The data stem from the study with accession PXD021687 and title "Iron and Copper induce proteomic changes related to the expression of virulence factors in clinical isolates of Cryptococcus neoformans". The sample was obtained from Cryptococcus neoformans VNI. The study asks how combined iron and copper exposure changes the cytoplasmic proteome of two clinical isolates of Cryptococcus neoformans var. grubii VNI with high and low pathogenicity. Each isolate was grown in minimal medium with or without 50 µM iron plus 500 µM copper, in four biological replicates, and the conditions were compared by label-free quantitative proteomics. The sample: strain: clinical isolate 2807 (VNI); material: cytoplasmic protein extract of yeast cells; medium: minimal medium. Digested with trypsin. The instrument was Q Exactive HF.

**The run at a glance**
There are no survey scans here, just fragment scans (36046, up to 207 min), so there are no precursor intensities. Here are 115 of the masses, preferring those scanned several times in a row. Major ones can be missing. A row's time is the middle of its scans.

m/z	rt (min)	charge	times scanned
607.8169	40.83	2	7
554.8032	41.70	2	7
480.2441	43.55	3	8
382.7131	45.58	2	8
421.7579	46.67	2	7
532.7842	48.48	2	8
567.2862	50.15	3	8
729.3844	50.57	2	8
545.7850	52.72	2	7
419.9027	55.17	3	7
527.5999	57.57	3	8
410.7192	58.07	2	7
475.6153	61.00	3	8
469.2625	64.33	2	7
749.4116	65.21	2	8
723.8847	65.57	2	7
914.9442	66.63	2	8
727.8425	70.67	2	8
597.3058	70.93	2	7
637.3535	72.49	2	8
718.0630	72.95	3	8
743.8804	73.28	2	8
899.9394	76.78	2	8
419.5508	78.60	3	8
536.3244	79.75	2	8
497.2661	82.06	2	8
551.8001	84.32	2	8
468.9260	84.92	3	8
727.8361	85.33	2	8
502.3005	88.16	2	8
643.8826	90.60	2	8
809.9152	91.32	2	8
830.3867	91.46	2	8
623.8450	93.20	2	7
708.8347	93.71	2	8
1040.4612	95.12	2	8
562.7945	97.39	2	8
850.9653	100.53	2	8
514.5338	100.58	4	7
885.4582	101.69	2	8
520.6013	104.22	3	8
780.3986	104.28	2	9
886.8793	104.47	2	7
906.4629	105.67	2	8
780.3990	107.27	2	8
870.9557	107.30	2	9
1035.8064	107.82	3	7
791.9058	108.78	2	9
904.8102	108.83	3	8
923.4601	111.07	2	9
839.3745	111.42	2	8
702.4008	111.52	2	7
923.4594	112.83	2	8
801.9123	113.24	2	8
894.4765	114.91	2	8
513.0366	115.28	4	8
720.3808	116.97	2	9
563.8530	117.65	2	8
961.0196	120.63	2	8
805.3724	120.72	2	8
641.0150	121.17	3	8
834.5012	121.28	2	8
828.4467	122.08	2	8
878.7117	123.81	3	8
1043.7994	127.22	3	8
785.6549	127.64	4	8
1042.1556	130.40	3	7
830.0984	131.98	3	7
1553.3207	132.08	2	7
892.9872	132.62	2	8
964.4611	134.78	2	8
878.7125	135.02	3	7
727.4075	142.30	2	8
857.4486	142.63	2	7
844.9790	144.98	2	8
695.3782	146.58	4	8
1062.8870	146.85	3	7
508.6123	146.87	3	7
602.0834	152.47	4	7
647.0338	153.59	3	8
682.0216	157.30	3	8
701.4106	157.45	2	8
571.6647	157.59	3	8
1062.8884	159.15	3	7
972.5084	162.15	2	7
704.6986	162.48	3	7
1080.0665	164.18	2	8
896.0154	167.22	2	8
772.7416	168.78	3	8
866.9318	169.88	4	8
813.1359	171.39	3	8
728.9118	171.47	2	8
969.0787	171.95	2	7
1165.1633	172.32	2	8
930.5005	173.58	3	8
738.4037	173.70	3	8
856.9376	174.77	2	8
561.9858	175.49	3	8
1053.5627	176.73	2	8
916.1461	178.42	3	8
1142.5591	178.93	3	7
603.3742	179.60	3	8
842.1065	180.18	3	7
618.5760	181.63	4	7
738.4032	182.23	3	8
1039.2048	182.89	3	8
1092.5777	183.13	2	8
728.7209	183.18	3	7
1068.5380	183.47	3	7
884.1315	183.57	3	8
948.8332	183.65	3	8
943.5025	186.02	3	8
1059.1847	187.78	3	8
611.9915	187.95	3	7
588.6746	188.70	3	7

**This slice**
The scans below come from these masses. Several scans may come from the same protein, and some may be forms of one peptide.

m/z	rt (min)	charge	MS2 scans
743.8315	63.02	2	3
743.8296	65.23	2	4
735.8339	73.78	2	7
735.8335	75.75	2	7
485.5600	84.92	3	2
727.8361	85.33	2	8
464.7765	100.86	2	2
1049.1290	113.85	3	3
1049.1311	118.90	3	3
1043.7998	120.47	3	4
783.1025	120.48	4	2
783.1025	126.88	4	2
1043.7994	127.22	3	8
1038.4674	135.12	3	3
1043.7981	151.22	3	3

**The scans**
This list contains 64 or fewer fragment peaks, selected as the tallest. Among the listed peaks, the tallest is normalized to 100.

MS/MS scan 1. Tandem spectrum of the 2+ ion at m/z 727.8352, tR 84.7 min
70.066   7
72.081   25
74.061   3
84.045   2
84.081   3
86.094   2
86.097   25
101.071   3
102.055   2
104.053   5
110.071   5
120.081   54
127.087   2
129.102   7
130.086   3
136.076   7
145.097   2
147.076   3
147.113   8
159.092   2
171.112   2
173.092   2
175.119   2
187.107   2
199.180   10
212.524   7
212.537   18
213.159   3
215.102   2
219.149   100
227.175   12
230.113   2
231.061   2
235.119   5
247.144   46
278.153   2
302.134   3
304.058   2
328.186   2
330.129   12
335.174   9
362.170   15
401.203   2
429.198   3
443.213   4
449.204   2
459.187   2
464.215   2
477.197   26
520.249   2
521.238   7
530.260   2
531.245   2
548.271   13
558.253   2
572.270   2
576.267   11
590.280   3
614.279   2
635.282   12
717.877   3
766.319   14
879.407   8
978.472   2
Interpreted peaks: y(1)+ +K (147.113); y(2)+ +M (278.153); y(3)+ +G (335.174); y(4)+ +E (464.215); y(5)+ +G (521.238); y(6)+ +N (635.282); y(7)+ +M (766.319); y(8)+ +L (879.407); y(9)+ +V (978.472); b(2)+ +FV (247.144); b(3)+ +D (362.170); b(4)+ +D (477.197); b(5)+ +V (576.267); y(1)-H2O+ (129.102); y(1)-NH3+ (130.086); b(4)-H2O+ (459.187); b(5)-H2O+ (558.253); a(2)+ (219.149); a(4)+ (449.204); a(5)+ (548.271); int. VD-CO (187.107); int. VL (213.159); int. VD (215.102); int. DD (231.061); int. DVL (328.186); int. VDD (330.129); int. VDDV (429.198); int. DDVL (443.213); imm(V) (72.081); imm(E-H2O) (84.045); imm(K-NH3) (84.081); imm(L/I) (86.097); imm(E) (102.055); imm(M) (104.053); imm(F) (120.081)
Likeliest peptide: FVDDVLMNGEGMK (confidence 99%)
Source protein: Glucose-methanol-choline oxidoreductase (CNAG_05258, J9VS38)

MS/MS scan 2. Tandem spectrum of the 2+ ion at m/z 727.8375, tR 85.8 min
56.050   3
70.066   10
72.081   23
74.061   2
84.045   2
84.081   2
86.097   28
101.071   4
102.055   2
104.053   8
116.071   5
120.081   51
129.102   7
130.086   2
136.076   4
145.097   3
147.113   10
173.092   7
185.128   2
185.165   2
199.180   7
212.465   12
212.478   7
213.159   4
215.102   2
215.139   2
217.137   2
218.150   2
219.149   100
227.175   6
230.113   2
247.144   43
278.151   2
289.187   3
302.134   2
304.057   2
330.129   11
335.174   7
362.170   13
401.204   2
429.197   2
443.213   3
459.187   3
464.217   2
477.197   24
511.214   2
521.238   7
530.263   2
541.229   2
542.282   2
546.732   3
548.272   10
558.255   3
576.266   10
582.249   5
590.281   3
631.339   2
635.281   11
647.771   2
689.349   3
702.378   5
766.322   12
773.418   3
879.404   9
Same precursor as scan 1. Recurring here: that scan's y(1)+, y(2)+, y(3)+, y(4)+, y(5)+, y(6)+, y(7)+ and y(8)+.
Interpreted peaks: y(1)+ +K (147.113); y(2)+ +M (278.151); y(3)+ +G (335.174); y(4)+ +E (464.217); y(5)+ +G (521.238); y(6)+ +N (635.281); y(7)+ +M (766.322); y(8)+ +L (879.404); b(2)+ +FV (247.144); b(3)+ +D (362.170); b(4)+ +D (477.197); b(5)+ +V (576.266); b(6)+ +L (689.349); y(1)-H2O+ (129.102); y(1)-NH3+ (130.086); b(4)-H2O+ (459.187); b(5)-H2O+ (558.255); a(2)+ (219.149); a(5)+ (548.272); int. VL-CO (185.165); int. VL (213.159); int. VD (215.102); int. VDD (330.129); int. VDDV (429.197); int. DDVL (443.213); imm(V) (72.081); imm(E-H2O) (84.045); imm(K-NH3) (84.081); imm(L/I) (86.097); imm(E) (102.055); imm(M) (104.053); imm(F) (120.081)
Likeliest peptide: FVDDVLMNGEGMK (confidence 99%)
Source protein: Glucose-methanol-choline oxidoreductase (CNAG_05258, J9VS38)

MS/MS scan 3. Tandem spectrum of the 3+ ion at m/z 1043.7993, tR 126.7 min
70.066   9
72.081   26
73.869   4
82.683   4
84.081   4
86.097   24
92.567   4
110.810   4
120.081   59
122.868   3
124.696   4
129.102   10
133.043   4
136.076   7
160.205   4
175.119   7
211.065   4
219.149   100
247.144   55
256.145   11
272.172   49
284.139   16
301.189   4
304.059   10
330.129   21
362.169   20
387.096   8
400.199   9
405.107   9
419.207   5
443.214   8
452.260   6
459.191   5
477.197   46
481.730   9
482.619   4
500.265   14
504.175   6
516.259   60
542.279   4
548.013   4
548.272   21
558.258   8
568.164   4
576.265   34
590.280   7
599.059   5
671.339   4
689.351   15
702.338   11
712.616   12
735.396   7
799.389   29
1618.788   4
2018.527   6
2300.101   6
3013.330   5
Against scan 2, this peptide measures about 1674.72 Da heavier. Shared peaks include scan 2's b(2)+, b(3)+, b(4)+, b(5)+ and b(6)+.
Interpreted peaks: y(1)+ +R (175.119); y(2)+ +P (272.172); y(3)+ +M[Oxidation] (419.207); y(4)+ +P (516.259); y(5)+ +W (702.338); y(6)+ +P (799.389); y(6)++ (400.199); y(7)++ +Y (481.730); b(2)+ +FV (247.144); b(3)+ +D (362.169); b(4)+ +D (477.197); b(5)+ +V (576.265); b(6)+ +L (689.351); y(4)-CH4SO+ (452.260); y(6)-CH4SO+ (735.396); b(4)-H2O+ (459.191); b(5)-H2O+ (558.258); b(6)-H2O+ (671.339); a(2)+ (219.149); a(5)+ (548.272); int. PW-CO (256.145); int. PW (284.139); int. VDD (330.129); int. EC[Carbamidomethyl]D-H2O (387.096); int. EC[Carbamidomethyl]D (405.107); int. DDVL (443.214); int. VEC[Carbamidomethyl]D (504.175); imm(P) (70.066); imm(V) (72.081); imm(K-NH3) (84.081); imm(L/I) (86.097); imm(F) (120.081); imm(C(cam)) (133.043); imm(Y) (136.076)
Likeliest peptide: FVDDVLMNGEGMKDIVEC[Carbamidomethyl]DYPWPM[Oxidation]PR (confidence 90%)
Source protein: Glucose-methanol-choline oxidoreductase (CNAG_05258, J9VS38)

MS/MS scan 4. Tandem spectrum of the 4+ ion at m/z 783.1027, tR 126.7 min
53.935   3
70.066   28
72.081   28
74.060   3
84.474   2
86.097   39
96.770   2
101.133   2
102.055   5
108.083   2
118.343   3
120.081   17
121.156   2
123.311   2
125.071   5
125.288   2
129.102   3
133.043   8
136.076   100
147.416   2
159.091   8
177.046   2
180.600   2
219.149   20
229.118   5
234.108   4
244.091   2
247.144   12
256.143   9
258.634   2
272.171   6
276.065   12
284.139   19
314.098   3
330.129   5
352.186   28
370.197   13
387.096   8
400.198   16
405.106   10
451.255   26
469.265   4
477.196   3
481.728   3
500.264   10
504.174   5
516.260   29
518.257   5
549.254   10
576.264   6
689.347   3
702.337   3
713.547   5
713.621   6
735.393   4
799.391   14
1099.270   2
Same neutral mass as scan 3, at another charge and at about the same time. Recurring here: scan 3's b(5)+, b(6)+, y(2)+, y(4)+, y(5)+, y(6)+, y(6)++ and y(7)++.
Interpreted peaks: y(2)+ +PR (272.171); y(4)+ +PM[Oxidation] (516.260); y(4)++ (258.634); y(5)+ +W (702.337); y(6)+ +P (799.391); y(6)++ (400.198); y(7)++ +Y (481.728); b(2)+ +FV (247.144); b(4)+ +DD (477.196); b(5)+ +V (576.264); b(6)+ +L (689.347); y(6)-CH4SO+ (735.393); a(2)+ (219.149); int. DI (229.118); int. GEG (244.091); int. PW-CO (256.143); int. C[Carbamidomethyl]D (276.065); int. PW (284.139); int. VDD (330.129); int. EC[Carbamidomethyl]D-H2O (387.096); int. EC[Carbamidomethyl]D (405.106); int. VEC[Carbamidomethyl]D (504.174); imm(P) (70.066); imm(V) (72.081); imm(L/I) (86.097); imm(E) (102.055); imm(F) (120.081); imm(C(cam)) (133.043); imm(Y) (136.076); imm(W) (159.091)
Likeliest peptide: FVDDVLMNGEGMKDIVEC[Carbamidomethyl]DYPWPM[Oxidation]PR (confidence 90%)
Source protein: Glucose-methanol-choline oxidoreductase (CNAG_05258, J9VS38)

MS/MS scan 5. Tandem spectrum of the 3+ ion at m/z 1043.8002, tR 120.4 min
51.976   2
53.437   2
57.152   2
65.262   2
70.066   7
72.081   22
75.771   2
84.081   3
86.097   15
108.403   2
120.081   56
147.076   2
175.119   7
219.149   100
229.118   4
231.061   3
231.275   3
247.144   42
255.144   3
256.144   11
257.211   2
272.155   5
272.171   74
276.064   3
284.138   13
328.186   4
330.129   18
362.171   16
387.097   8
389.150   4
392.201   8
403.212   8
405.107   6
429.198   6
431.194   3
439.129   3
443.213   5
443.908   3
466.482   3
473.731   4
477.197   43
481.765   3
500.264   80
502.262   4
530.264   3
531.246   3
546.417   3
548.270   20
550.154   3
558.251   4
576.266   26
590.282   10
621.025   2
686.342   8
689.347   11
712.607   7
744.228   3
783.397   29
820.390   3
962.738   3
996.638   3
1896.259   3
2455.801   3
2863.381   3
Same precursor as scan 3, but 6 min earlier. A modification may sit on another residue here, which would move the fragments between the two sites. The peaks in common include that scan's b(2)+, b(3)+, b(4)+, b(5)+, b(6)+, y(1)+ and y(2)+.
Interpreted peaks: y(1)+ +R (175.119); y(2)+ +P (272.171); y(3)+ +M (403.212); y(4)+ +P (500.264); y(5)+ +W (686.342); y(6)+ +P (783.397); y(6)++ (392.201); y(7)++ +Y (473.731); y(8)++ +D (531.246); b(2)+ +FV (247.144); b(3)+ +D (362.171); b(4)+ +D (477.197); b(5)+ +V (576.266); b(6)+ +L (689.347); b(7)+ +M (820.390); y(2)-NH3+ (255.144); b(5)-H2O+ (558.251); a(2)+ (219.149); a(5)+ (548.270); int. DI (229.118); int. DD (231.061); int. PW-CO (256.144); int. C[Carbamidomethyl]D (276.064); int. PW (284.138); int. DVL (328.186); int. VDD (330.129); int. EC[Carbamidomethyl]D-H2O (387.097); int. VEC[Carbamidomethyl] (389.150); int. EC[Carbamidomethyl]D (405.107); int. VDDV (429.198); int. C[Carbamidomethyl]DY (439.129); int. DDVL (443.213); imm(P) (70.066); imm(V) (72.081); imm(K-NH3) (84.081); imm(L/I) (86.097); imm(F) (120.081)
Likeliest peptide: FVDDVLMNGEGM[Oxidation]KDIVEC[Carbamidomethyl]DYPWPMPR (confidence 90%) or FVDDVLM[Oxidation]NGEGMKDIVEC[Carbamidomethyl]DYPWPMPR (confidence 10%)
Source protein: Glucose-methanol-choline oxidoreductase (CNAG_05258, J9VS38)

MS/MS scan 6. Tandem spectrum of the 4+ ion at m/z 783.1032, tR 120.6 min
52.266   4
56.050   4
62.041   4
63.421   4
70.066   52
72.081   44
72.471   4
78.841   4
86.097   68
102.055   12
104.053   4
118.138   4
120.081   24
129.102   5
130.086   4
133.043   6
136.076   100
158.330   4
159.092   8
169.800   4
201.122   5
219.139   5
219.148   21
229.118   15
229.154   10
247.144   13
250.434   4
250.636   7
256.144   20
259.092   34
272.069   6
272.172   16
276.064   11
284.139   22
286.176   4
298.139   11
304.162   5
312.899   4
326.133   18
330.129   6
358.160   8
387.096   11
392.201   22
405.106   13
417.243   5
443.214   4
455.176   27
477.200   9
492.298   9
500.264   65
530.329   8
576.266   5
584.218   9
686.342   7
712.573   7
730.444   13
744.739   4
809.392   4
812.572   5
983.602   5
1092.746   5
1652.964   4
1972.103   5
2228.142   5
Interpreted peaks: y(2)+ +PR (272.172); y(4)+ +PM (500.264); y(4)++ (250.636); y(5)+ +W (686.342); y(6)++ +P (392.201); b(2)+ +FV (247.144); b(4)+ +DD (477.200); b(5)+ +V (576.266); a(2)+ (219.148); int. DI-CO (201.122); int. DI (229.118); int. PW-CO (256.144); int. C[Carbamidomethyl]D (276.064); int. PW (284.139); int. VDD (330.129); int. EC[Carbamidomethyl]D-H2O (387.096); int. EC[Carbamidomethyl]D (405.106); int. DDVL (443.214); imm(P) (70.066); imm(V) (72.081); imm(L/I) (86.097); imm(E) (102.055); imm(M) (104.053); imm(F) (120.081); imm(C(cam)) (133.043); imm(Y) (136.076); imm(W) (159.092)
Likeliest peptide: FVDDVLM[Oxidation]NGEGMKDIVEC[Carbamidomethyl]DYPWPMPR (confidence 45%) or FVDDVLMNGEGM[Oxidation]KDIVEC[Carbamidomethyl]DYPWPMPR (confidence 40%)
Source protein: Glucose-methanol-choline oxidoreductase (CNAG_05258, J9VS38)

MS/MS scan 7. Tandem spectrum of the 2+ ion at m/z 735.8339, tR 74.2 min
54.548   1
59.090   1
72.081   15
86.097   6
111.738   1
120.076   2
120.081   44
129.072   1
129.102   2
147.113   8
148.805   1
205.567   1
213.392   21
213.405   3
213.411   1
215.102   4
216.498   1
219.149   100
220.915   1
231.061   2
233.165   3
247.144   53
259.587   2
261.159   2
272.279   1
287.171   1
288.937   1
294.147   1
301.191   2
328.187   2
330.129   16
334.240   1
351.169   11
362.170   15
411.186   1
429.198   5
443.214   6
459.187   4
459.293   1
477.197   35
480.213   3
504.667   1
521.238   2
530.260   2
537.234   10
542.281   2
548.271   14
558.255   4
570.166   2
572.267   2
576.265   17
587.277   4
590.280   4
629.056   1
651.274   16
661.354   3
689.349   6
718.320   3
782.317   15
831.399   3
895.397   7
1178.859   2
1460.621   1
Relative to scan 2, this peptide measures about 15.99 Da heavier. Recurring here: scan 2's b(2)+, b(3)+, b(4)+, b(5)+, b(6)+ and y(1)+. Moved by the same mass: scan 2's y(2)+ to 294.147, y(3)+ to 351.169, y(4)+ to 480.213, y(5)+ to 537.234, y(6)+ to 651.274.
Interpreted peaks: y(1)+ +K (147.113); y(2)+ +M[Oxidation] (294.147); y(3)+ +G (351.169); y(4)+ +E (480.213); y(5)+ +G (537.234); y(6)+ +N (651.274); y(7)+ +M (782.317); y(8)+ +L (895.397); b(2)+ +FV (247.144); b(3)+ +D (362.170); b(4)+ +D (477.197); b(5)+ +V (576.265); b(6)+ +L (689.349); y(1)-H2O+ (129.102); y(3)-CH4SO+ (287.171); y(6)-CH4SO+ (587.277); y(7)-CH4SO+ (718.320); y(8)-CH4SO+ (831.399); b(4)-H2O+ (459.187); b(5)-H2O+ (558.255); a(2)+ (219.149); a(5)+ (548.271); a(6)+ (661.354); int. VD (215.102); int. DD (231.061); int. DVL (328.187); int. VDD (330.129); int. VDDV (429.198); int. DDVL (443.214); imm(V) (72.081); imm(L/I) (86.097); imm(F) (120.081)
Likeliest peptide: FVDDVLMNGEGM[Oxidation]K (confidence 99%)
Source protein: Glucose-methanol-choline oxidoreductase (CNAG_05258, J9VS38)

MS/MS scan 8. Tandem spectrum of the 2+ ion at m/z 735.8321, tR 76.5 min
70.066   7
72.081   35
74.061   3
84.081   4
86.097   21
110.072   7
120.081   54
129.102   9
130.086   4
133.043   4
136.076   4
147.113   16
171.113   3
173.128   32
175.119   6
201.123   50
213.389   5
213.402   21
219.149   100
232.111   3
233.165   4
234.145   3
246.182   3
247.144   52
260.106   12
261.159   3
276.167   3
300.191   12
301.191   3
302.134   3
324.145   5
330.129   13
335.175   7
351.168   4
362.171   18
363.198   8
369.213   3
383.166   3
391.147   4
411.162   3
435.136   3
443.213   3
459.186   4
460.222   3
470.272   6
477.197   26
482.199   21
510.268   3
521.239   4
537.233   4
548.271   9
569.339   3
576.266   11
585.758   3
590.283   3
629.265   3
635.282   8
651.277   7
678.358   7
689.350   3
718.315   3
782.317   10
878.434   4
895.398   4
The same precursor as scan 7, but 2 min later. A modification may sit on another residue here, which would move the fragments between the two sites. The peaks in common include scan 7's b(2)+, b(3)+, b(4)+, b(5)+, b(6)+, y(1)+, y(7)+ and y(8)+.
Interpreted peaks: y(1)+ +K (147.113); y(3)+ +GM (335.175); y(5)+ +GE (521.239); y(6)+ +N (635.282); y(7)+ +M[Oxidation] (782.317); y(8)+ +L (895.398); b(2)+ +FV (247.144); b(3)+ +D (362.171); b(4)+ +D (477.197); b(5)+ +V (576.266); b(6)+ +L (689.350); y(1)-H2O+ (129.102); y(1)-NH3+ (130.086); y(7)-CH4SO+ (718.315); b(4)-H2O+ (459.186); a(2)+ (219.149); a(5)+ (548.271); int. VDD (330.129); int. DDVL (443.213); imm(V) (72.081); imm(K-NH3) (84.081); imm(L/I) (86.097); imm(F) (120.081)
Likeliest peptide: FVDDVLM[Oxidation]NGEGMK (confidence 85%) or FVDDVLMNGEGM[Oxidation]K (confidence 15%)
Source protein: Glucose-methanol-choline oxidoreductase (CNAG_05258, J9VS38)

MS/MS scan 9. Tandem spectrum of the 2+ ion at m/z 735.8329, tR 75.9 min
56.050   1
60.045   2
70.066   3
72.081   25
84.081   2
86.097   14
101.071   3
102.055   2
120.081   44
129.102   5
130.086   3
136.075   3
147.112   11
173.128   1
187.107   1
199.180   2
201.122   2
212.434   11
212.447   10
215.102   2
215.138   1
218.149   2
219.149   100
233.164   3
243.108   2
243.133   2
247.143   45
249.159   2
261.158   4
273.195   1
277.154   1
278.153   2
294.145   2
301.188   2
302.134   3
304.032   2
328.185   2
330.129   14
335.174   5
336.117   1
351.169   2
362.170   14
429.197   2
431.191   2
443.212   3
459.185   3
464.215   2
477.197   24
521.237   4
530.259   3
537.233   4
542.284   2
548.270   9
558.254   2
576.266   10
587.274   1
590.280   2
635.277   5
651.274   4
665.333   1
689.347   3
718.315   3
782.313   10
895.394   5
Same precursor as scan 8. The peaks in common include that scan's b(5)+, b(6)+, y(1)+, y(3)+, y(5)+, y(6)+, y(7)+ and y(8)+.
Interpreted peaks: y(1)+ +K (147.112); y(2)+ +M (278.153); y(3)+ +G (335.174); y(4)+ +E (464.215); y(5)+ +G (521.237); y(6)+ +N (635.277); y(7)+ +M[Oxidation] (782.313); y(8)+ +L (895.394); b(2)+ +FV (247.143); b(3)+ +D (362.170); b(4)+ +D (477.197); b(5)+ +V (576.266); b(6)+ +L (689.347); y(1)-H2O+ (129.102); y(1)-NH3+ (130.086); y(7)-CH4SO+ (718.315); b(4)-H2O+ (459.185); b(5)-H2O+ (558.254); a(2)+ (219.149); a(5)+ (548.270); int. VD-CO (187.107); int. VD (215.102); int. DVL (328.185); int. VDD (330.129); int. VDDV (429.197); int. DDVL (443.212); imm(V) (72.081); imm(K-NH3) (84.081); imm(L/I) (86.097); imm(E) (102.055); imm(F) (120.081)
Likeliest peptide: FVDDVLM[Oxidation]NGEGMK (confidence 99%)
Source protein: Glucose-methanol-choline oxidoreductase (CNAG_05258, J9VS38)

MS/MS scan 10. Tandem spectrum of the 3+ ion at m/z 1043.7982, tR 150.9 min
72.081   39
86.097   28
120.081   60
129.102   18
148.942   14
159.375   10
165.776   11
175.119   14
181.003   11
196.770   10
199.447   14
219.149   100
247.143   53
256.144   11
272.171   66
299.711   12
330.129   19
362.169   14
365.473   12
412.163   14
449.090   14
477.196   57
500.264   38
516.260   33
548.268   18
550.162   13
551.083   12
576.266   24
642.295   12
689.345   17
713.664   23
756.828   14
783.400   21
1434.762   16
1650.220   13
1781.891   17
Interpreted peaks: y(1)+ +R (175.119); y(2)+ +P (272.171); y(4)+ +PM (500.264); y(6)+ +PW (783.400); b(2)+ +FV (247.143); b(3)+ +D (362.169); b(4)+ +D (477.196); b(5)+ +V (576.266); b(6)+ +L (689.345); a(2)+ (219.149); a(5)+ (548.268); int. VDD (330.129); imm(V) (72.081); imm(L/I) (86.097); imm(F) (120.081)
Likeliest peptide: FVDDVLMNGEGM[Oxidation]KDIVEC[Carbamidomethyl]DYPWPMPR (confidence 45%) or FVDDVLM[Oxidation]NGEGMKDIVEC[Carbamidomethyl]DYPWPMPR (confidence 40%)
Source protein: Glucose-methanol-choline oxidoreductase (CNAG_05258, J9VS38)

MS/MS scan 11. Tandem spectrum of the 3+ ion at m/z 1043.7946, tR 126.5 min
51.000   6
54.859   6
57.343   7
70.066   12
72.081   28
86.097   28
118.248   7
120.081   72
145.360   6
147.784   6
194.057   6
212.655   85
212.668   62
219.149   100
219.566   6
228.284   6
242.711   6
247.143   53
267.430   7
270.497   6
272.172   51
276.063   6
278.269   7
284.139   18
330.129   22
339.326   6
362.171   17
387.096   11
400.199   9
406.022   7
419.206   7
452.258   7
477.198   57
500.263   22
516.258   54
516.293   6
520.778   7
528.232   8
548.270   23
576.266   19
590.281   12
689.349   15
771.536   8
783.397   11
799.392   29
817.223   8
Same precursor as scan 3 and at about the same time. Shared peaks include scan 3's b(4)+, b(5)+, b(6)+, y(2)+, y(3)+, y(4)+, y(6)+ and y(6)++.
Interpreted peaks: y(2)+ +PR (272.172); y(3)+ +M[Oxidation] (419.206); y(4)+ +P (516.258); y(6)+ +PW (799.392); y(6)++ (400.199); b(2)+ +FV (247.143); b(3)+ +D (362.171); b(4)+ +D (477.198); b(5)+ +V (576.266); b(6)+ +L (689.349); y(4)-CH4SO+ (452.258); a(2)+ (219.149); a(5)+ (548.270); int. C[Carbamidomethyl]D (276.063); int. PW (284.139); int. VDD (330.129); imm(P) (70.066); imm(V) (72.081); imm(L/I) (86.097); imm(F) (120.081)
Likeliest peptide: FVDDVLMNGEGMKDIVEC[Carbamidomethyl]DYPWPM[Oxidation]PR (confidence 85%) or something unlisted (confidence 15%)
Source protein: Glucose-methanol-choline oxidoreductase (CNAG_05258, J9VS38)

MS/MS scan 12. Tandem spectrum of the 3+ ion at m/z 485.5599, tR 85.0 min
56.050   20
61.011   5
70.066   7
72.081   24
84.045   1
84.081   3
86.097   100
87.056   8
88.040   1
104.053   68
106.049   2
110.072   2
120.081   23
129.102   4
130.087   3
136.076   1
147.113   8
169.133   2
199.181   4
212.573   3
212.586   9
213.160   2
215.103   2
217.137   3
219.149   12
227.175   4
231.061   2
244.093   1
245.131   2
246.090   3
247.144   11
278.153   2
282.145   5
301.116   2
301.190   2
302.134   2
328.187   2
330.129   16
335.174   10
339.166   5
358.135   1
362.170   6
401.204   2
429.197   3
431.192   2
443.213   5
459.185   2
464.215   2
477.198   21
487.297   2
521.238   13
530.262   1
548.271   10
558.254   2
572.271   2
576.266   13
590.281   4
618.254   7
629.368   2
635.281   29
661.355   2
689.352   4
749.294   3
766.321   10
Same neutral mass as scan 1, at another charge and at about the same time. The peaks in common include that scan's b(5)+, y(1)+, y(2)+, y(3)+, y(4)+, y(5)+, y(6)+ and y(7)+.
Interpreted peaks: y(1)+ +K (147.113); y(2)+ +M (278.153); y(3)+ +G (335.174); y(4)+ +E (464.215); y(5)+ +G (521.238); y(6)+ +N (635.281); y(7)+ +M (766.321); b(2)+ +FV (247.144); b(3)+ +D (362.170); b(4)+ +D (477.198); b(5)+ +V (576.266); b(6)+ +L (689.352); y(1)-H2O+ (129.102); y(1)-NH3+ (130.087); y(6)-NH3+ (618.254); y(7)-NH3+ (749.294); b(4)-H2O+ (459.185); b(5)-H2O+ (558.254); a(2)+ (219.149); a(5)+ (548.271); a(6)+ (661.355); int. VL (213.160); int. VD (215.103); int. LM-CO (217.137); int. DD (231.061); int. GEG (244.093); int. LM (245.131); int. MN (246.090); int. NGE (301.116); int. DVL (328.187); int. VDD (330.129); int. NGEG (358.135); int. VDDV (429.197); int. DDVL (443.213); imm(V) (72.081); imm(E-H2O) (84.045); imm(K-NH3) (84.081); imm(L/I) (86.097); imm(N) (87.056); imm(D) (88.040); imm(M) (104.053); imm(F) (120.081)
Likeliest peptide: FVDDVLMNGEGMK (confidence 99%)
Source protein: Glucose-methanol-choline oxidoreductase (CNAG_05258, J9VS38)

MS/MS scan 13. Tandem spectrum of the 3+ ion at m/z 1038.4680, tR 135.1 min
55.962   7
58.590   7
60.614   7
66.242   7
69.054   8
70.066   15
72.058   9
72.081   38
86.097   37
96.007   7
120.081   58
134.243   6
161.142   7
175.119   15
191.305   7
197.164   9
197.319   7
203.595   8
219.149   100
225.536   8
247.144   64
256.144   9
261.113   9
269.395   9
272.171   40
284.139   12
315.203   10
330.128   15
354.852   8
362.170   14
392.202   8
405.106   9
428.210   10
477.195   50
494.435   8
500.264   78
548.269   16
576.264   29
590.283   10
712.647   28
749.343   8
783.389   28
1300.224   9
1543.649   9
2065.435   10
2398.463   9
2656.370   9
Relative to scan 11, this peptide measures about 15.98 Da lighter. The peaks in common include that scan's b(2)+, b(3)+, b(4)+, b(5)+ and y(2)+. Moved by the same mass, divided by the ion's charge: scan 11's y(6)++ to 392.202.
Interpreted peaks: y(1)+ +R (175.119); y(2)+ +P (272.171); y(4)+ +PM (500.264); y(6)+ +PW (783.389); y(6)++ (392.202); b(2)+ +FV (247.144); b(3)+ +D (362.170); b(4)+ +D (477.195); b(5)+ +V (576.264); a(2)+ (219.149); a(5)+ (548.269); int. PW-CO (256.144); int. PW (284.139); int. VDD (330.128); int. EC[Carbamidomethyl]D (405.106); imm(P) (70.066); imm(V) (72.081); imm(L/I) (86.097); imm(F) (120.081)
Likeliest peptide: FVDDVLMNGEGMKDIVEC[Carbamidomethyl]DYPWPMPR (confidence 90%)
Source protein: Glucose-methanol-choline oxidoreductase (CNAG_05258, J9VS38)

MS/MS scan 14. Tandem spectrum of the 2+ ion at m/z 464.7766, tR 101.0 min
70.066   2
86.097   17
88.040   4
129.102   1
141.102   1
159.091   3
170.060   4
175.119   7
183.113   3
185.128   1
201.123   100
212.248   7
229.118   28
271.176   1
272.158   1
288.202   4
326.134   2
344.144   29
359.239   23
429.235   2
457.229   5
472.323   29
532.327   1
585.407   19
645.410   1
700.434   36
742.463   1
Interpreted peaks: y(1)+ +R (175.119); y(2)+ +L (288.202); y(3)+ +A (359.239); y(4)+ +I (472.323); y(5)+ +L (585.407); y(6)+ +D (700.434); b(2)+ +DL (229.118); b(3)+ +D (344.144); b(4)+ +L (457.229); y(2)-NH3+ (271.176); b(3)-H2O+ (326.134); a(1)+ (88.040); a(2)+ (201.123); a(4)+ (429.235); int. IA (185.128); imm(L/I) (86.097)
Likeliest peptide: DLDLIALR (confidence 99%)
Source protein: Glucose-methanol-choline oxidoreductase (CNAG_05258, J9VS38)

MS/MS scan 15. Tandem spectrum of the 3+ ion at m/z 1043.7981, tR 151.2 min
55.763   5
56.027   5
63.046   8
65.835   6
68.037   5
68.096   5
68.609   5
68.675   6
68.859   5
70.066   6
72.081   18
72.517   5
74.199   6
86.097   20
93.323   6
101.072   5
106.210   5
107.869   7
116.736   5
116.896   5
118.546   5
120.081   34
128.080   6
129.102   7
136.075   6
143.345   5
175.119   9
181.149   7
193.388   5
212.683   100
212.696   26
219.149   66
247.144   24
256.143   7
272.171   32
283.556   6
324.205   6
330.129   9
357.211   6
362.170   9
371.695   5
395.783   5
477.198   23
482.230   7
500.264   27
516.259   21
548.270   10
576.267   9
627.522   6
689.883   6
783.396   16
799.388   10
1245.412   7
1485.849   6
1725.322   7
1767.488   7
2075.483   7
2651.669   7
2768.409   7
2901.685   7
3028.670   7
Same precursor as scan 3, but 25 min later. A modification may sit on another residue here, which would move the fragments between the two sites. Shared peaks include that scan's b(2)+, b(3)+, b(4)+, b(5)+, y(1)+ and y(2)+.
Interpreted peaks: y(1)+ +R (175.119); y(2)+ +P (272.171); y(4)+ +PM (500.264); y(6)+ +PW (783.396); b(2)+ +FV (247.144); b(3)+ +D (362.170); b(4)+ +D (477.198); b(5)+ +V (576.267); a(2)+ (219.149); a(5)+ (548.270); int. VDD (330.129); int. KDI (357.211); imm(P) (70.066); imm(V) (72.081); imm(L/I) (86.097); imm(F) (120.081); imm(Y) (136.075)
Likeliest peptide: FVDDVLM[Oxidation]NGEGMKDIVEC[Carbamidomethyl]DYPWPMPR (confidence 50%) or FVDDVLMNGEGM[Oxidation]KDIVEC[Carbamidomethyl]DYPWPMPR (confidence 35%) or something unlisted (confidence 15%)
Source protein: Glucose-methanol-choline oxidoreductase (CNAG_05258, J9VS38)

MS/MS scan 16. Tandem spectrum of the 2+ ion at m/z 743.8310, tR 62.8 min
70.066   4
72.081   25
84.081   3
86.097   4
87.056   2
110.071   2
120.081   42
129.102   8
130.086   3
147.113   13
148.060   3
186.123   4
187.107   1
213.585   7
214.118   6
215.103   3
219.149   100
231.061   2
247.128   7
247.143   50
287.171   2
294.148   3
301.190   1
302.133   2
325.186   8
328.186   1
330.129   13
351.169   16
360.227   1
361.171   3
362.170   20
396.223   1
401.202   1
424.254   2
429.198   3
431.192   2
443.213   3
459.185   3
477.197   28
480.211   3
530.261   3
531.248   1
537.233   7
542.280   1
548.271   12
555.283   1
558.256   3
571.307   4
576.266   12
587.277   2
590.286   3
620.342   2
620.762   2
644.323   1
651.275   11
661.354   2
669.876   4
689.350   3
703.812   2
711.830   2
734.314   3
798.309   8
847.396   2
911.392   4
Compared with scan 7, the neutral mass is about 15.99 Da heavier. The peaks in common include scan 7's b(5)+, b(6)+, y(1)+, y(2)+, y(3)+, y(4)+, y(5)+ and y(6)+. Moved by the same mass: scan 7's y(7)+ to 798.309, y(8)+ to 911.392.
Interpreted peaks: y(1)+ +K (147.113); y(2)+ +M[Oxidation] (294.148); y(3)+ +G (351.169); y(4)+ +E (480.211); y(5)+ +G (537.233); y(6)+ +N (651.275); y(7)+ +M[Oxidation] (798.309); y(8)+ +L (911.392); y(11)++ +DDV (620.762); b(2)+ +FV (247.143); b(3)+ +D (362.170); b(4)+ +D (477.197); b(5)+ +V (576.266); b(6)+ +L (689.350); y(1)-H2O+ (129.102); y(1)-NH3+ (130.086); y(3)-CH4SO+ (287.171); y(6)-CH4SO+ (587.277); y(7)-CH4SO+ (734.314); y(8)-CH4SO+ (847.396); b(4)-H2O+ (459.185); b(5)-H2O+ (558.256); a(2)+ (219.149); a(5)+ (548.271); a(6)+ (661.354); p-CH4SO++ (711.830); int. VD-CO (187.107); int. VD (215.103); int. DD (231.061); int. DVL (328.186); int. VDD (330.129); int. VDDV (429.198); int. DDVL (443.213); imm(V) (72.081); imm(K-NH3) (84.081); imm(L/I) (86.097); imm(N) (87.056); imm(F) (120.081)
Likeliest peptide: FVDDVLM[Oxidation]NGEGM[Oxidation]K (confidence 99%)
Source protein: Glucose-methanol-choline oxidoreductase (CNAG_05258, J9VS38)

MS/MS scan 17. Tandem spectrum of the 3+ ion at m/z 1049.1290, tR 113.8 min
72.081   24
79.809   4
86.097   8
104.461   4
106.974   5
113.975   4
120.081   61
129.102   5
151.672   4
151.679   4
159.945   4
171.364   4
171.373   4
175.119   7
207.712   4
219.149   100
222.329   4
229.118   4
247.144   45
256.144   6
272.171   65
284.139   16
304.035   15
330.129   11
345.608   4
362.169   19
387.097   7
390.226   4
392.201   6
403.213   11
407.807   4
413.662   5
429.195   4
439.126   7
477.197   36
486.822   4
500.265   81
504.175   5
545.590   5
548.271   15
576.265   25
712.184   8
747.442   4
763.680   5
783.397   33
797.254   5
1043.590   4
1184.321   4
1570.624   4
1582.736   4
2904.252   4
Against scan 4, this peptide measures about 15.98 Da heavier. The peaks in common include scan 4's b(2)+, b(4)+, b(5)+ and y(2)+.
Interpreted peaks: y(1)+ +R (175.119); y(2)+ +P (272.171); y(3)+ +M (403.213); y(4)+ +P (500.265); y(6)+ +PW (783.397); y(6)++ (392.201); b(2)+ +FV (247.144); b(3)+ +D (362.169); b(4)+ +D (477.197); b(5)+ +V (576.265); a(2)+ (219.149); a(5)+ (548.271); int. DI (229.118); int. PW-CO (256.144); int. PW (284.139); int. VDD (330.129); int. VDDV (429.195); int. C[Carbamidomethyl]DY (439.126); int. VEC[Carbamidomethyl]D (504.175); imm(V) (72.081); imm(L/I) (86.097); imm(F) (120.081)
Likeliest peptide: FVDDVLM[Oxidation]NGEGM[Oxidation]KDIVEC[Carbamidomethyl]DYPWPMPR (confidence 90%)
Source protein: Glucose-methanol-choline oxidoreductase (CNAG_05258, J9VS38)

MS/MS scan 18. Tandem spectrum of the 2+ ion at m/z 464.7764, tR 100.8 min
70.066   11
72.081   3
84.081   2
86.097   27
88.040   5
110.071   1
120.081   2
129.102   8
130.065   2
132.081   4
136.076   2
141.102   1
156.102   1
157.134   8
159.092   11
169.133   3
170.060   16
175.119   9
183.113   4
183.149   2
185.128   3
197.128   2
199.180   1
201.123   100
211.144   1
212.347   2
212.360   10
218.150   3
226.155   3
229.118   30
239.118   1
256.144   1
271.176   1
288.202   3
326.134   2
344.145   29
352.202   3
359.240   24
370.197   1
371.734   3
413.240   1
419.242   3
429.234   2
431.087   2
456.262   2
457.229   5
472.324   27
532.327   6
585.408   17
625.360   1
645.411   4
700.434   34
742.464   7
The same precursor as scan 14 and at about the same time. Shared peaks include that scan's b(3)+, b(4)+, y(1)+, y(2)+, y(3)+, y(4)+, y(5)+ and y(6)+.
Interpreted peaks: y(1)+ +R (175.119); y(2)+ +L (288.202); y(3)+ +A (359.240); y(4)+ +I (472.324); y(5)+ +L (585.408); y(6)+ +D (700.434); b(2)+ +DL (229.118); b(3)+ +D (344.145); b(4)+ +L (457.229); y(2)-NH3+ (271.176); b(3)-H2O+ (326.134); a(1)+ (88.040); a(2)+ (201.123); a(4)+ (429.234); p-NH3++ (456.262); int. IA-CO (157.134); int. IA (185.128); int. DLIA (413.240); imm(L/I) (86.097)
Likeliest peptide: DLDLIALR (confidence 99%)
Source protein: Glucose-methanol-choline oxidoreductase (CNAG_05258, J9VS38)

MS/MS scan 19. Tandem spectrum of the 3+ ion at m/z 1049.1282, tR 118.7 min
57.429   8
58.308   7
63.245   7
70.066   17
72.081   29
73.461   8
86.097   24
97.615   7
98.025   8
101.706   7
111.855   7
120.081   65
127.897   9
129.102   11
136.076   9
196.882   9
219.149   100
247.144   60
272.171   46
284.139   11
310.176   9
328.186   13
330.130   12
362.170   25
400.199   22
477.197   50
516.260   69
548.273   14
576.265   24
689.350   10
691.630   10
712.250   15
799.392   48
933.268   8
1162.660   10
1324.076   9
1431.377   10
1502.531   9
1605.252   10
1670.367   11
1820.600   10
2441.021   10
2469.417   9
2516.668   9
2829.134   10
Interpreted peaks: y(2)+ +PR (272.171); y(4)+ +PM[Oxidation] (516.260); y(6)+ +PW (799.392); y(6)++ (400.199); b(2)+ +FV (247.144); b(3)+ +D (362.170); b(4)+ +D (477.197); b(5)+ +V (576.265); b(6)+ +L (689.350); a(2)+ (219.149); a(5)+ (548.273); int. PW (284.139); int. DVL (328.186); int. VDD (330.130); imm(P) (70.066); imm(V) (72.081); imm(L/I) (86.097); imm(F) (120.081); imm(Y) (136.076)
Likeliest peptide: FVDDVLM[Oxidation]NGEGMKDIVEC[Carbamidomethyl]DYPWPM[Oxidation]PR (confidence 50%) or FVDDVLMNGEGM[Oxidation]KDIVEC[Carbamidomethyl]DYPWPM[Oxidation]PR (confidence 40%)
Source protein: Glucose-methanol-choline oxidoreductase (CNAG_05258, J9VS38)

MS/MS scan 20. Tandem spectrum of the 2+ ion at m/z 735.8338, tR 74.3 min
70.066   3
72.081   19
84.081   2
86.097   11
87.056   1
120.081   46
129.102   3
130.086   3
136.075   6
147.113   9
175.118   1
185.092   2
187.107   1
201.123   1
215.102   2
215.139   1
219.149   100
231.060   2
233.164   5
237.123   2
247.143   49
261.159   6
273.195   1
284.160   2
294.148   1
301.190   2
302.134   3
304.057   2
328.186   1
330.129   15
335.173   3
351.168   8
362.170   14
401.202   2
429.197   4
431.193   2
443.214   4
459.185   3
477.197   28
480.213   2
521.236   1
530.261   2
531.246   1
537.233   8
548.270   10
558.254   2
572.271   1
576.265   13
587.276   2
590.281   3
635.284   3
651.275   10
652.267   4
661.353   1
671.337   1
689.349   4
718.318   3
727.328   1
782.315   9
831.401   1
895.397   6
Same precursor as scan 7 and at about the same time. Recurring here: scan 7's y(1)+, y(2)+, y(3)+, y(4)+, y(5)+, y(6)+, y(7)+ and y(8)+.
Interpreted peaks: y(1)+ +K (147.113); y(2)+ +M[Oxidation] (294.148); y(3)+ +G (351.168); y(4)+ +E (480.213); y(5)+ +G (537.233); y(6)+ +N (651.275); y(7)+ +M (782.315); y(8)+ +L (895.397); b(2)+ +FV (247.143); b(3)+ +D (362.170); b(4)+ +D (477.197); b(5)+ +V (576.265); b(6)+ +L (689.349); y(1)-H2O+ (129.102); y(1)-NH3+ (130.086); y(6)-CH4SO+ (587.276); y(7)-CH4SO+ (718.318); y(8)-CH4SO+ (831.401); b(4)-H2O+ (459.185); b(5)-H2O+ (558.254); b(6)-H2O+ (671.337); a(2)+ (219.149); a(5)+ (548.270); a(6)+ (661.353); int. VD-CO (187.107); int. VD (215.102); int. DD (231.060); int. DVL (328.186); int. VDD (330.129); int. VDDV (429.197); int. DDVL (443.214); imm(V) (72.081); imm(K-NH3) (84.081); imm(L/I) (86.097); imm(N) (87.056); imm(F) (120.081)
Likeliest peptide: FVDDVLMNGEGM[Oxidation]K (confidence 99%)
Source protein: Glucose-methanol-choline oxidoreductase (CNAG_05258, J9VS38)

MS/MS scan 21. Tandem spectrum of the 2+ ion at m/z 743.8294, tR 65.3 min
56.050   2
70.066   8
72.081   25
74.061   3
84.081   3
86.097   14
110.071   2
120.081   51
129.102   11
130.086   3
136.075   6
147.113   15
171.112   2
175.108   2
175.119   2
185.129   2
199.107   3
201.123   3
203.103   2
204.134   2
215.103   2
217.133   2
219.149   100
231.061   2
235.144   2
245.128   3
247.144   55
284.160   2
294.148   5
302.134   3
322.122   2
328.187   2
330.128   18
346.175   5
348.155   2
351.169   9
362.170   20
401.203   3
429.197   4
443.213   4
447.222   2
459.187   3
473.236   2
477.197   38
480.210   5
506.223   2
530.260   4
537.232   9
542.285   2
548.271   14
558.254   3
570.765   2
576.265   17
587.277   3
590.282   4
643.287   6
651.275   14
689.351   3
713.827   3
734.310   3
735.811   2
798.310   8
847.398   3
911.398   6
Same precursor as scan 16, but 2 min later. Recurring here: scan 16's y(1)+, y(2)+, y(3)+, y(4)+, y(5)+, y(6)+, y(7)+ and y(8)+.
Interpreted peaks: y(1)+ +K (147.113); y(2)+ +M[Oxidation] (294.148); y(3)+ +G (351.169); y(4)+ +E (480.210); y(5)+ +G (537.232); y(6)+ +N (651.275); y(7)+ +M[Oxidation] (798.310); y(8)+ +L (911.398); b(2)+ +FV (247.144); b(3)+ +D (362.170); b(4)+ +D (477.197); b(5)+ +V (576.265); b(6)+ +L (689.351); y(1)-H2O+ (129.102); y(1)-NH3+ (130.086); y(5)-CH4SO+ (473.236); y(6)-CH4SO+ (587.277); y(7)-CH4SO+ (734.310); y(8)-CH4SO+ (847.398); b(4)-H2O+ (459.187); b(5)-H2O+ (558.254); a(2)+ (219.149); a(5)+ (548.271); int. VD (215.103); int. DD (231.061); int. DVL (328.187); int. VDD (330.128); int. VDDV (429.197); int. DDVL (443.213); imm(V) (72.081); imm(K-NH3) (84.081); imm(L/I) (86.097); imm(F) (120.081)
Likeliest peptide: FVDDVLM[Oxidation]NGEGM[Oxidation]K (confidence 99%)
Source protein: Glucose-methanol-choline oxidoreductase (CNAG_05258, J9VS38)

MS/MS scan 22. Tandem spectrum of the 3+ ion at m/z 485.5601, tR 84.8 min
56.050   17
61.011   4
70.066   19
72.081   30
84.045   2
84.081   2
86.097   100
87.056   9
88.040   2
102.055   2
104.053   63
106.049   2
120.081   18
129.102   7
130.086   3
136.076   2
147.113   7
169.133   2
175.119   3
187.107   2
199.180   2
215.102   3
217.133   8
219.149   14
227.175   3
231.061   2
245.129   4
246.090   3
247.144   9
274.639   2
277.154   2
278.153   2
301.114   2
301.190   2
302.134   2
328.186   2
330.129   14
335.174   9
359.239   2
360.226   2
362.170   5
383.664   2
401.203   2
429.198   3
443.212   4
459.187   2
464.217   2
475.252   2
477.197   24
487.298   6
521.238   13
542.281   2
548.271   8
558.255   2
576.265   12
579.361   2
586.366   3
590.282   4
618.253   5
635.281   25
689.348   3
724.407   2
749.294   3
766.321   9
Same precursor as scan 12 and at about the same time. The peaks in common include scan 12's b(6)+, y(1)+, y(2)+, y(3)+, y(4)+, y(5)+, y(6)+ and y(7)+.
Interpreted peaks: y(1)+ +K (147.113); y(2)+ +M (278.153); y(3)+ +G (335.174); y(4)+ +E (464.217); y(5)+ +G (521.238); y(6)+ +N (635.281); y(7)+ +M (766.321); y(7)++ (383.664); b(2)+ +FV (247.144); b(3)+ +D (362.170); b(4)+ +D (477.197); b(5)+ +V (576.265); b(6)+ +L (689.348); y(1)-H2O+ (129.102); y(1)-NH3+ (130.086); y(6)-NH3+ (618.253); y(7)-NH3+ (749.294); b(4)-H2O+ (459.187); b(5)-H2O+ (558.255); a(2)+ (219.149); a(5)+ (548.271); int. VD-CO (187.107); int. VD (215.102); int. DD (231.061); int. MN (246.090); int. NGE (301.114); int. DVL (328.186); int. VDD (330.129); int. VDDV (429.198); int. DDVL (443.212); imm(V) (72.081); imm(E-H2O) (84.045); imm(K-NH3) (84.081); imm(L/I) (86.097); imm(N) (87.056); imm(D) (88.040); imm(E) (102.055); imm(M) (104.053); imm(F) (120.081)
Likeliest peptide: FVDDVLMNGEGMK (confidence 99%)
Source protein: Glucose-methanol-choline oxidoreductase (CNAG_05258, J9VS38)

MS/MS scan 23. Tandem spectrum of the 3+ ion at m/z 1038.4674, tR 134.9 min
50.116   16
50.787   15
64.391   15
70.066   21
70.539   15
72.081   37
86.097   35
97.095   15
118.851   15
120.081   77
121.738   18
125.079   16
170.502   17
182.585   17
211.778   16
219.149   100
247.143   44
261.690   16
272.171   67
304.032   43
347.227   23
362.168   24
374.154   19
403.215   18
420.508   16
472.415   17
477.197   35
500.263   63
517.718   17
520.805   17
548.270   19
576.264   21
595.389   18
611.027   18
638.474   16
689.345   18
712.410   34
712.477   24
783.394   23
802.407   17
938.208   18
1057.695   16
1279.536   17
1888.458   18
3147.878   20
Same precursor as scan 13 and at about the same time. The peaks in common include that scan's b(2)+, b(3)+, b(4)+, b(5)+, y(2)+, y(4)+ and y(6)+.
Interpreted peaks: y(2)+ +PR (272.171); y(3)+ +M (403.215); y(4)+ +P (500.263); y(6)+ +PW (783.394); b(2)+ +FV (247.143); b(3)+ +D (362.168); b(4)+ +D (477.197); b(5)+ +V (576.264); b(6)+ +L (689.345); a(2)+ (219.149); a(5)+ (548.270); imm(P) (70.066); imm(V) (72.081); imm(L/I) (86.097); imm(F) (120.081)
Likeliest peptide: FVDDVLMNGEGMKDIVEC[Carbamidomethyl]DYPWPMPR (confidence 90%)
Source protein: Glucose-methanol-choline oxidoreductase (CNAG_05258, J9VS38)

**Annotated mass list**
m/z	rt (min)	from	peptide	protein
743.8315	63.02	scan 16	FVDDVLM[Oxidation]NGEGM[Oxidation]K	Glucose-methanol-choline oxidoreductase (J9VS38)
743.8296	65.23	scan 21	FVDDVLM[Oxidation]NGEGM[Oxidation]K	Glucose-methanol-choline oxidoreductase (J9VS38)
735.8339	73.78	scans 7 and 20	FVDDVLMNGEGM[Oxidation]K	Glucose-methanol-choline oxidoreductase (J9VS38)
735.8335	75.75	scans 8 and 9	FVDDVLM[Oxidation]NGEGMK	Glucose-methanol-choline oxidoreductase (J9VS38)
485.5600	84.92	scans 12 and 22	FVDDVLMNGEGMK	Glucose-methanol-choline oxidoreductase (J9VS38)
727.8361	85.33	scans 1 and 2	FVDDVLMNGEGMK	Glucose-methanol-choline oxidoreductase (J9VS38)
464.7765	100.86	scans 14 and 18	DLDLIALR	Glucose-methanol-choline oxidoreductase (J9VS38)
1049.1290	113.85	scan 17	FVDDVLM[Oxidation]NGEGM[Oxidation]KDIVEC[Carbamidomethyl]DYPWPMPR	Glucose-methanol-choline oxidoreductase (J9VS38)
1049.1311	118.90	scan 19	FVDDVLM[Oxidation]NGEGMKDIVEC[Carbamidomethyl]DYPWPM[Oxidation]PR (site uncertain)	Glucose-methanol-choline oxidoreductase (J9VS38)
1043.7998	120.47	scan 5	FVDDVLMNGEGM[Oxidation]KDIVEC[Carbamidomethyl]DYPWPMPR (site uncertain)	Glucose-methanol-choline oxidoreductase (J9VS38)
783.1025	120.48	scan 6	FVDDVLM[Oxidation]NGEGMKDIVEC[Carbamidomethyl]DYPWPMPR (site uncertain)	Glucose-methanol-choline oxidoreductase (J9VS38)
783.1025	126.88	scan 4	FVDDVLMNGEGMKDIVEC[Carbamidomethyl]DYPWPM[Oxidation]PR	Glucose-methanol-choline oxidoreductase (J9VS38)
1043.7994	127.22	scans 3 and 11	FVDDVLMNGEGMKDIVEC[Carbamidomethyl]DYPWPM[Oxidation]PR	Glucose-methanol-choline oxidoreductase (J9VS38)
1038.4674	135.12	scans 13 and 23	FVDDVLMNGEGMKDIVEC[Carbamidomethyl]DYPWPMPR	Glucose-methanol-choline oxidoreductase (J9VS38)
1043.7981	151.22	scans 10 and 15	FVDDVLM[Oxidation]NGEGMKDIVEC[Carbamidomethyl]DYPWPMPR (site uncertain)	Glucose-methanol-choline oxidoreductase (J9VS38)

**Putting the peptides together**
- Scans 1, 2, 3, 4, 5, 6, 7, 8, 9, 10, 11, 12, 13, 14, 15, 16, 17, 18, 19, 20, 21, 22 and 23: 3 peptides of Glucose-methanol-choline oxidoreductase (CNAG_05258, J9VS38). These scans cover residues 461-468 and 473-498 of its 588 residues.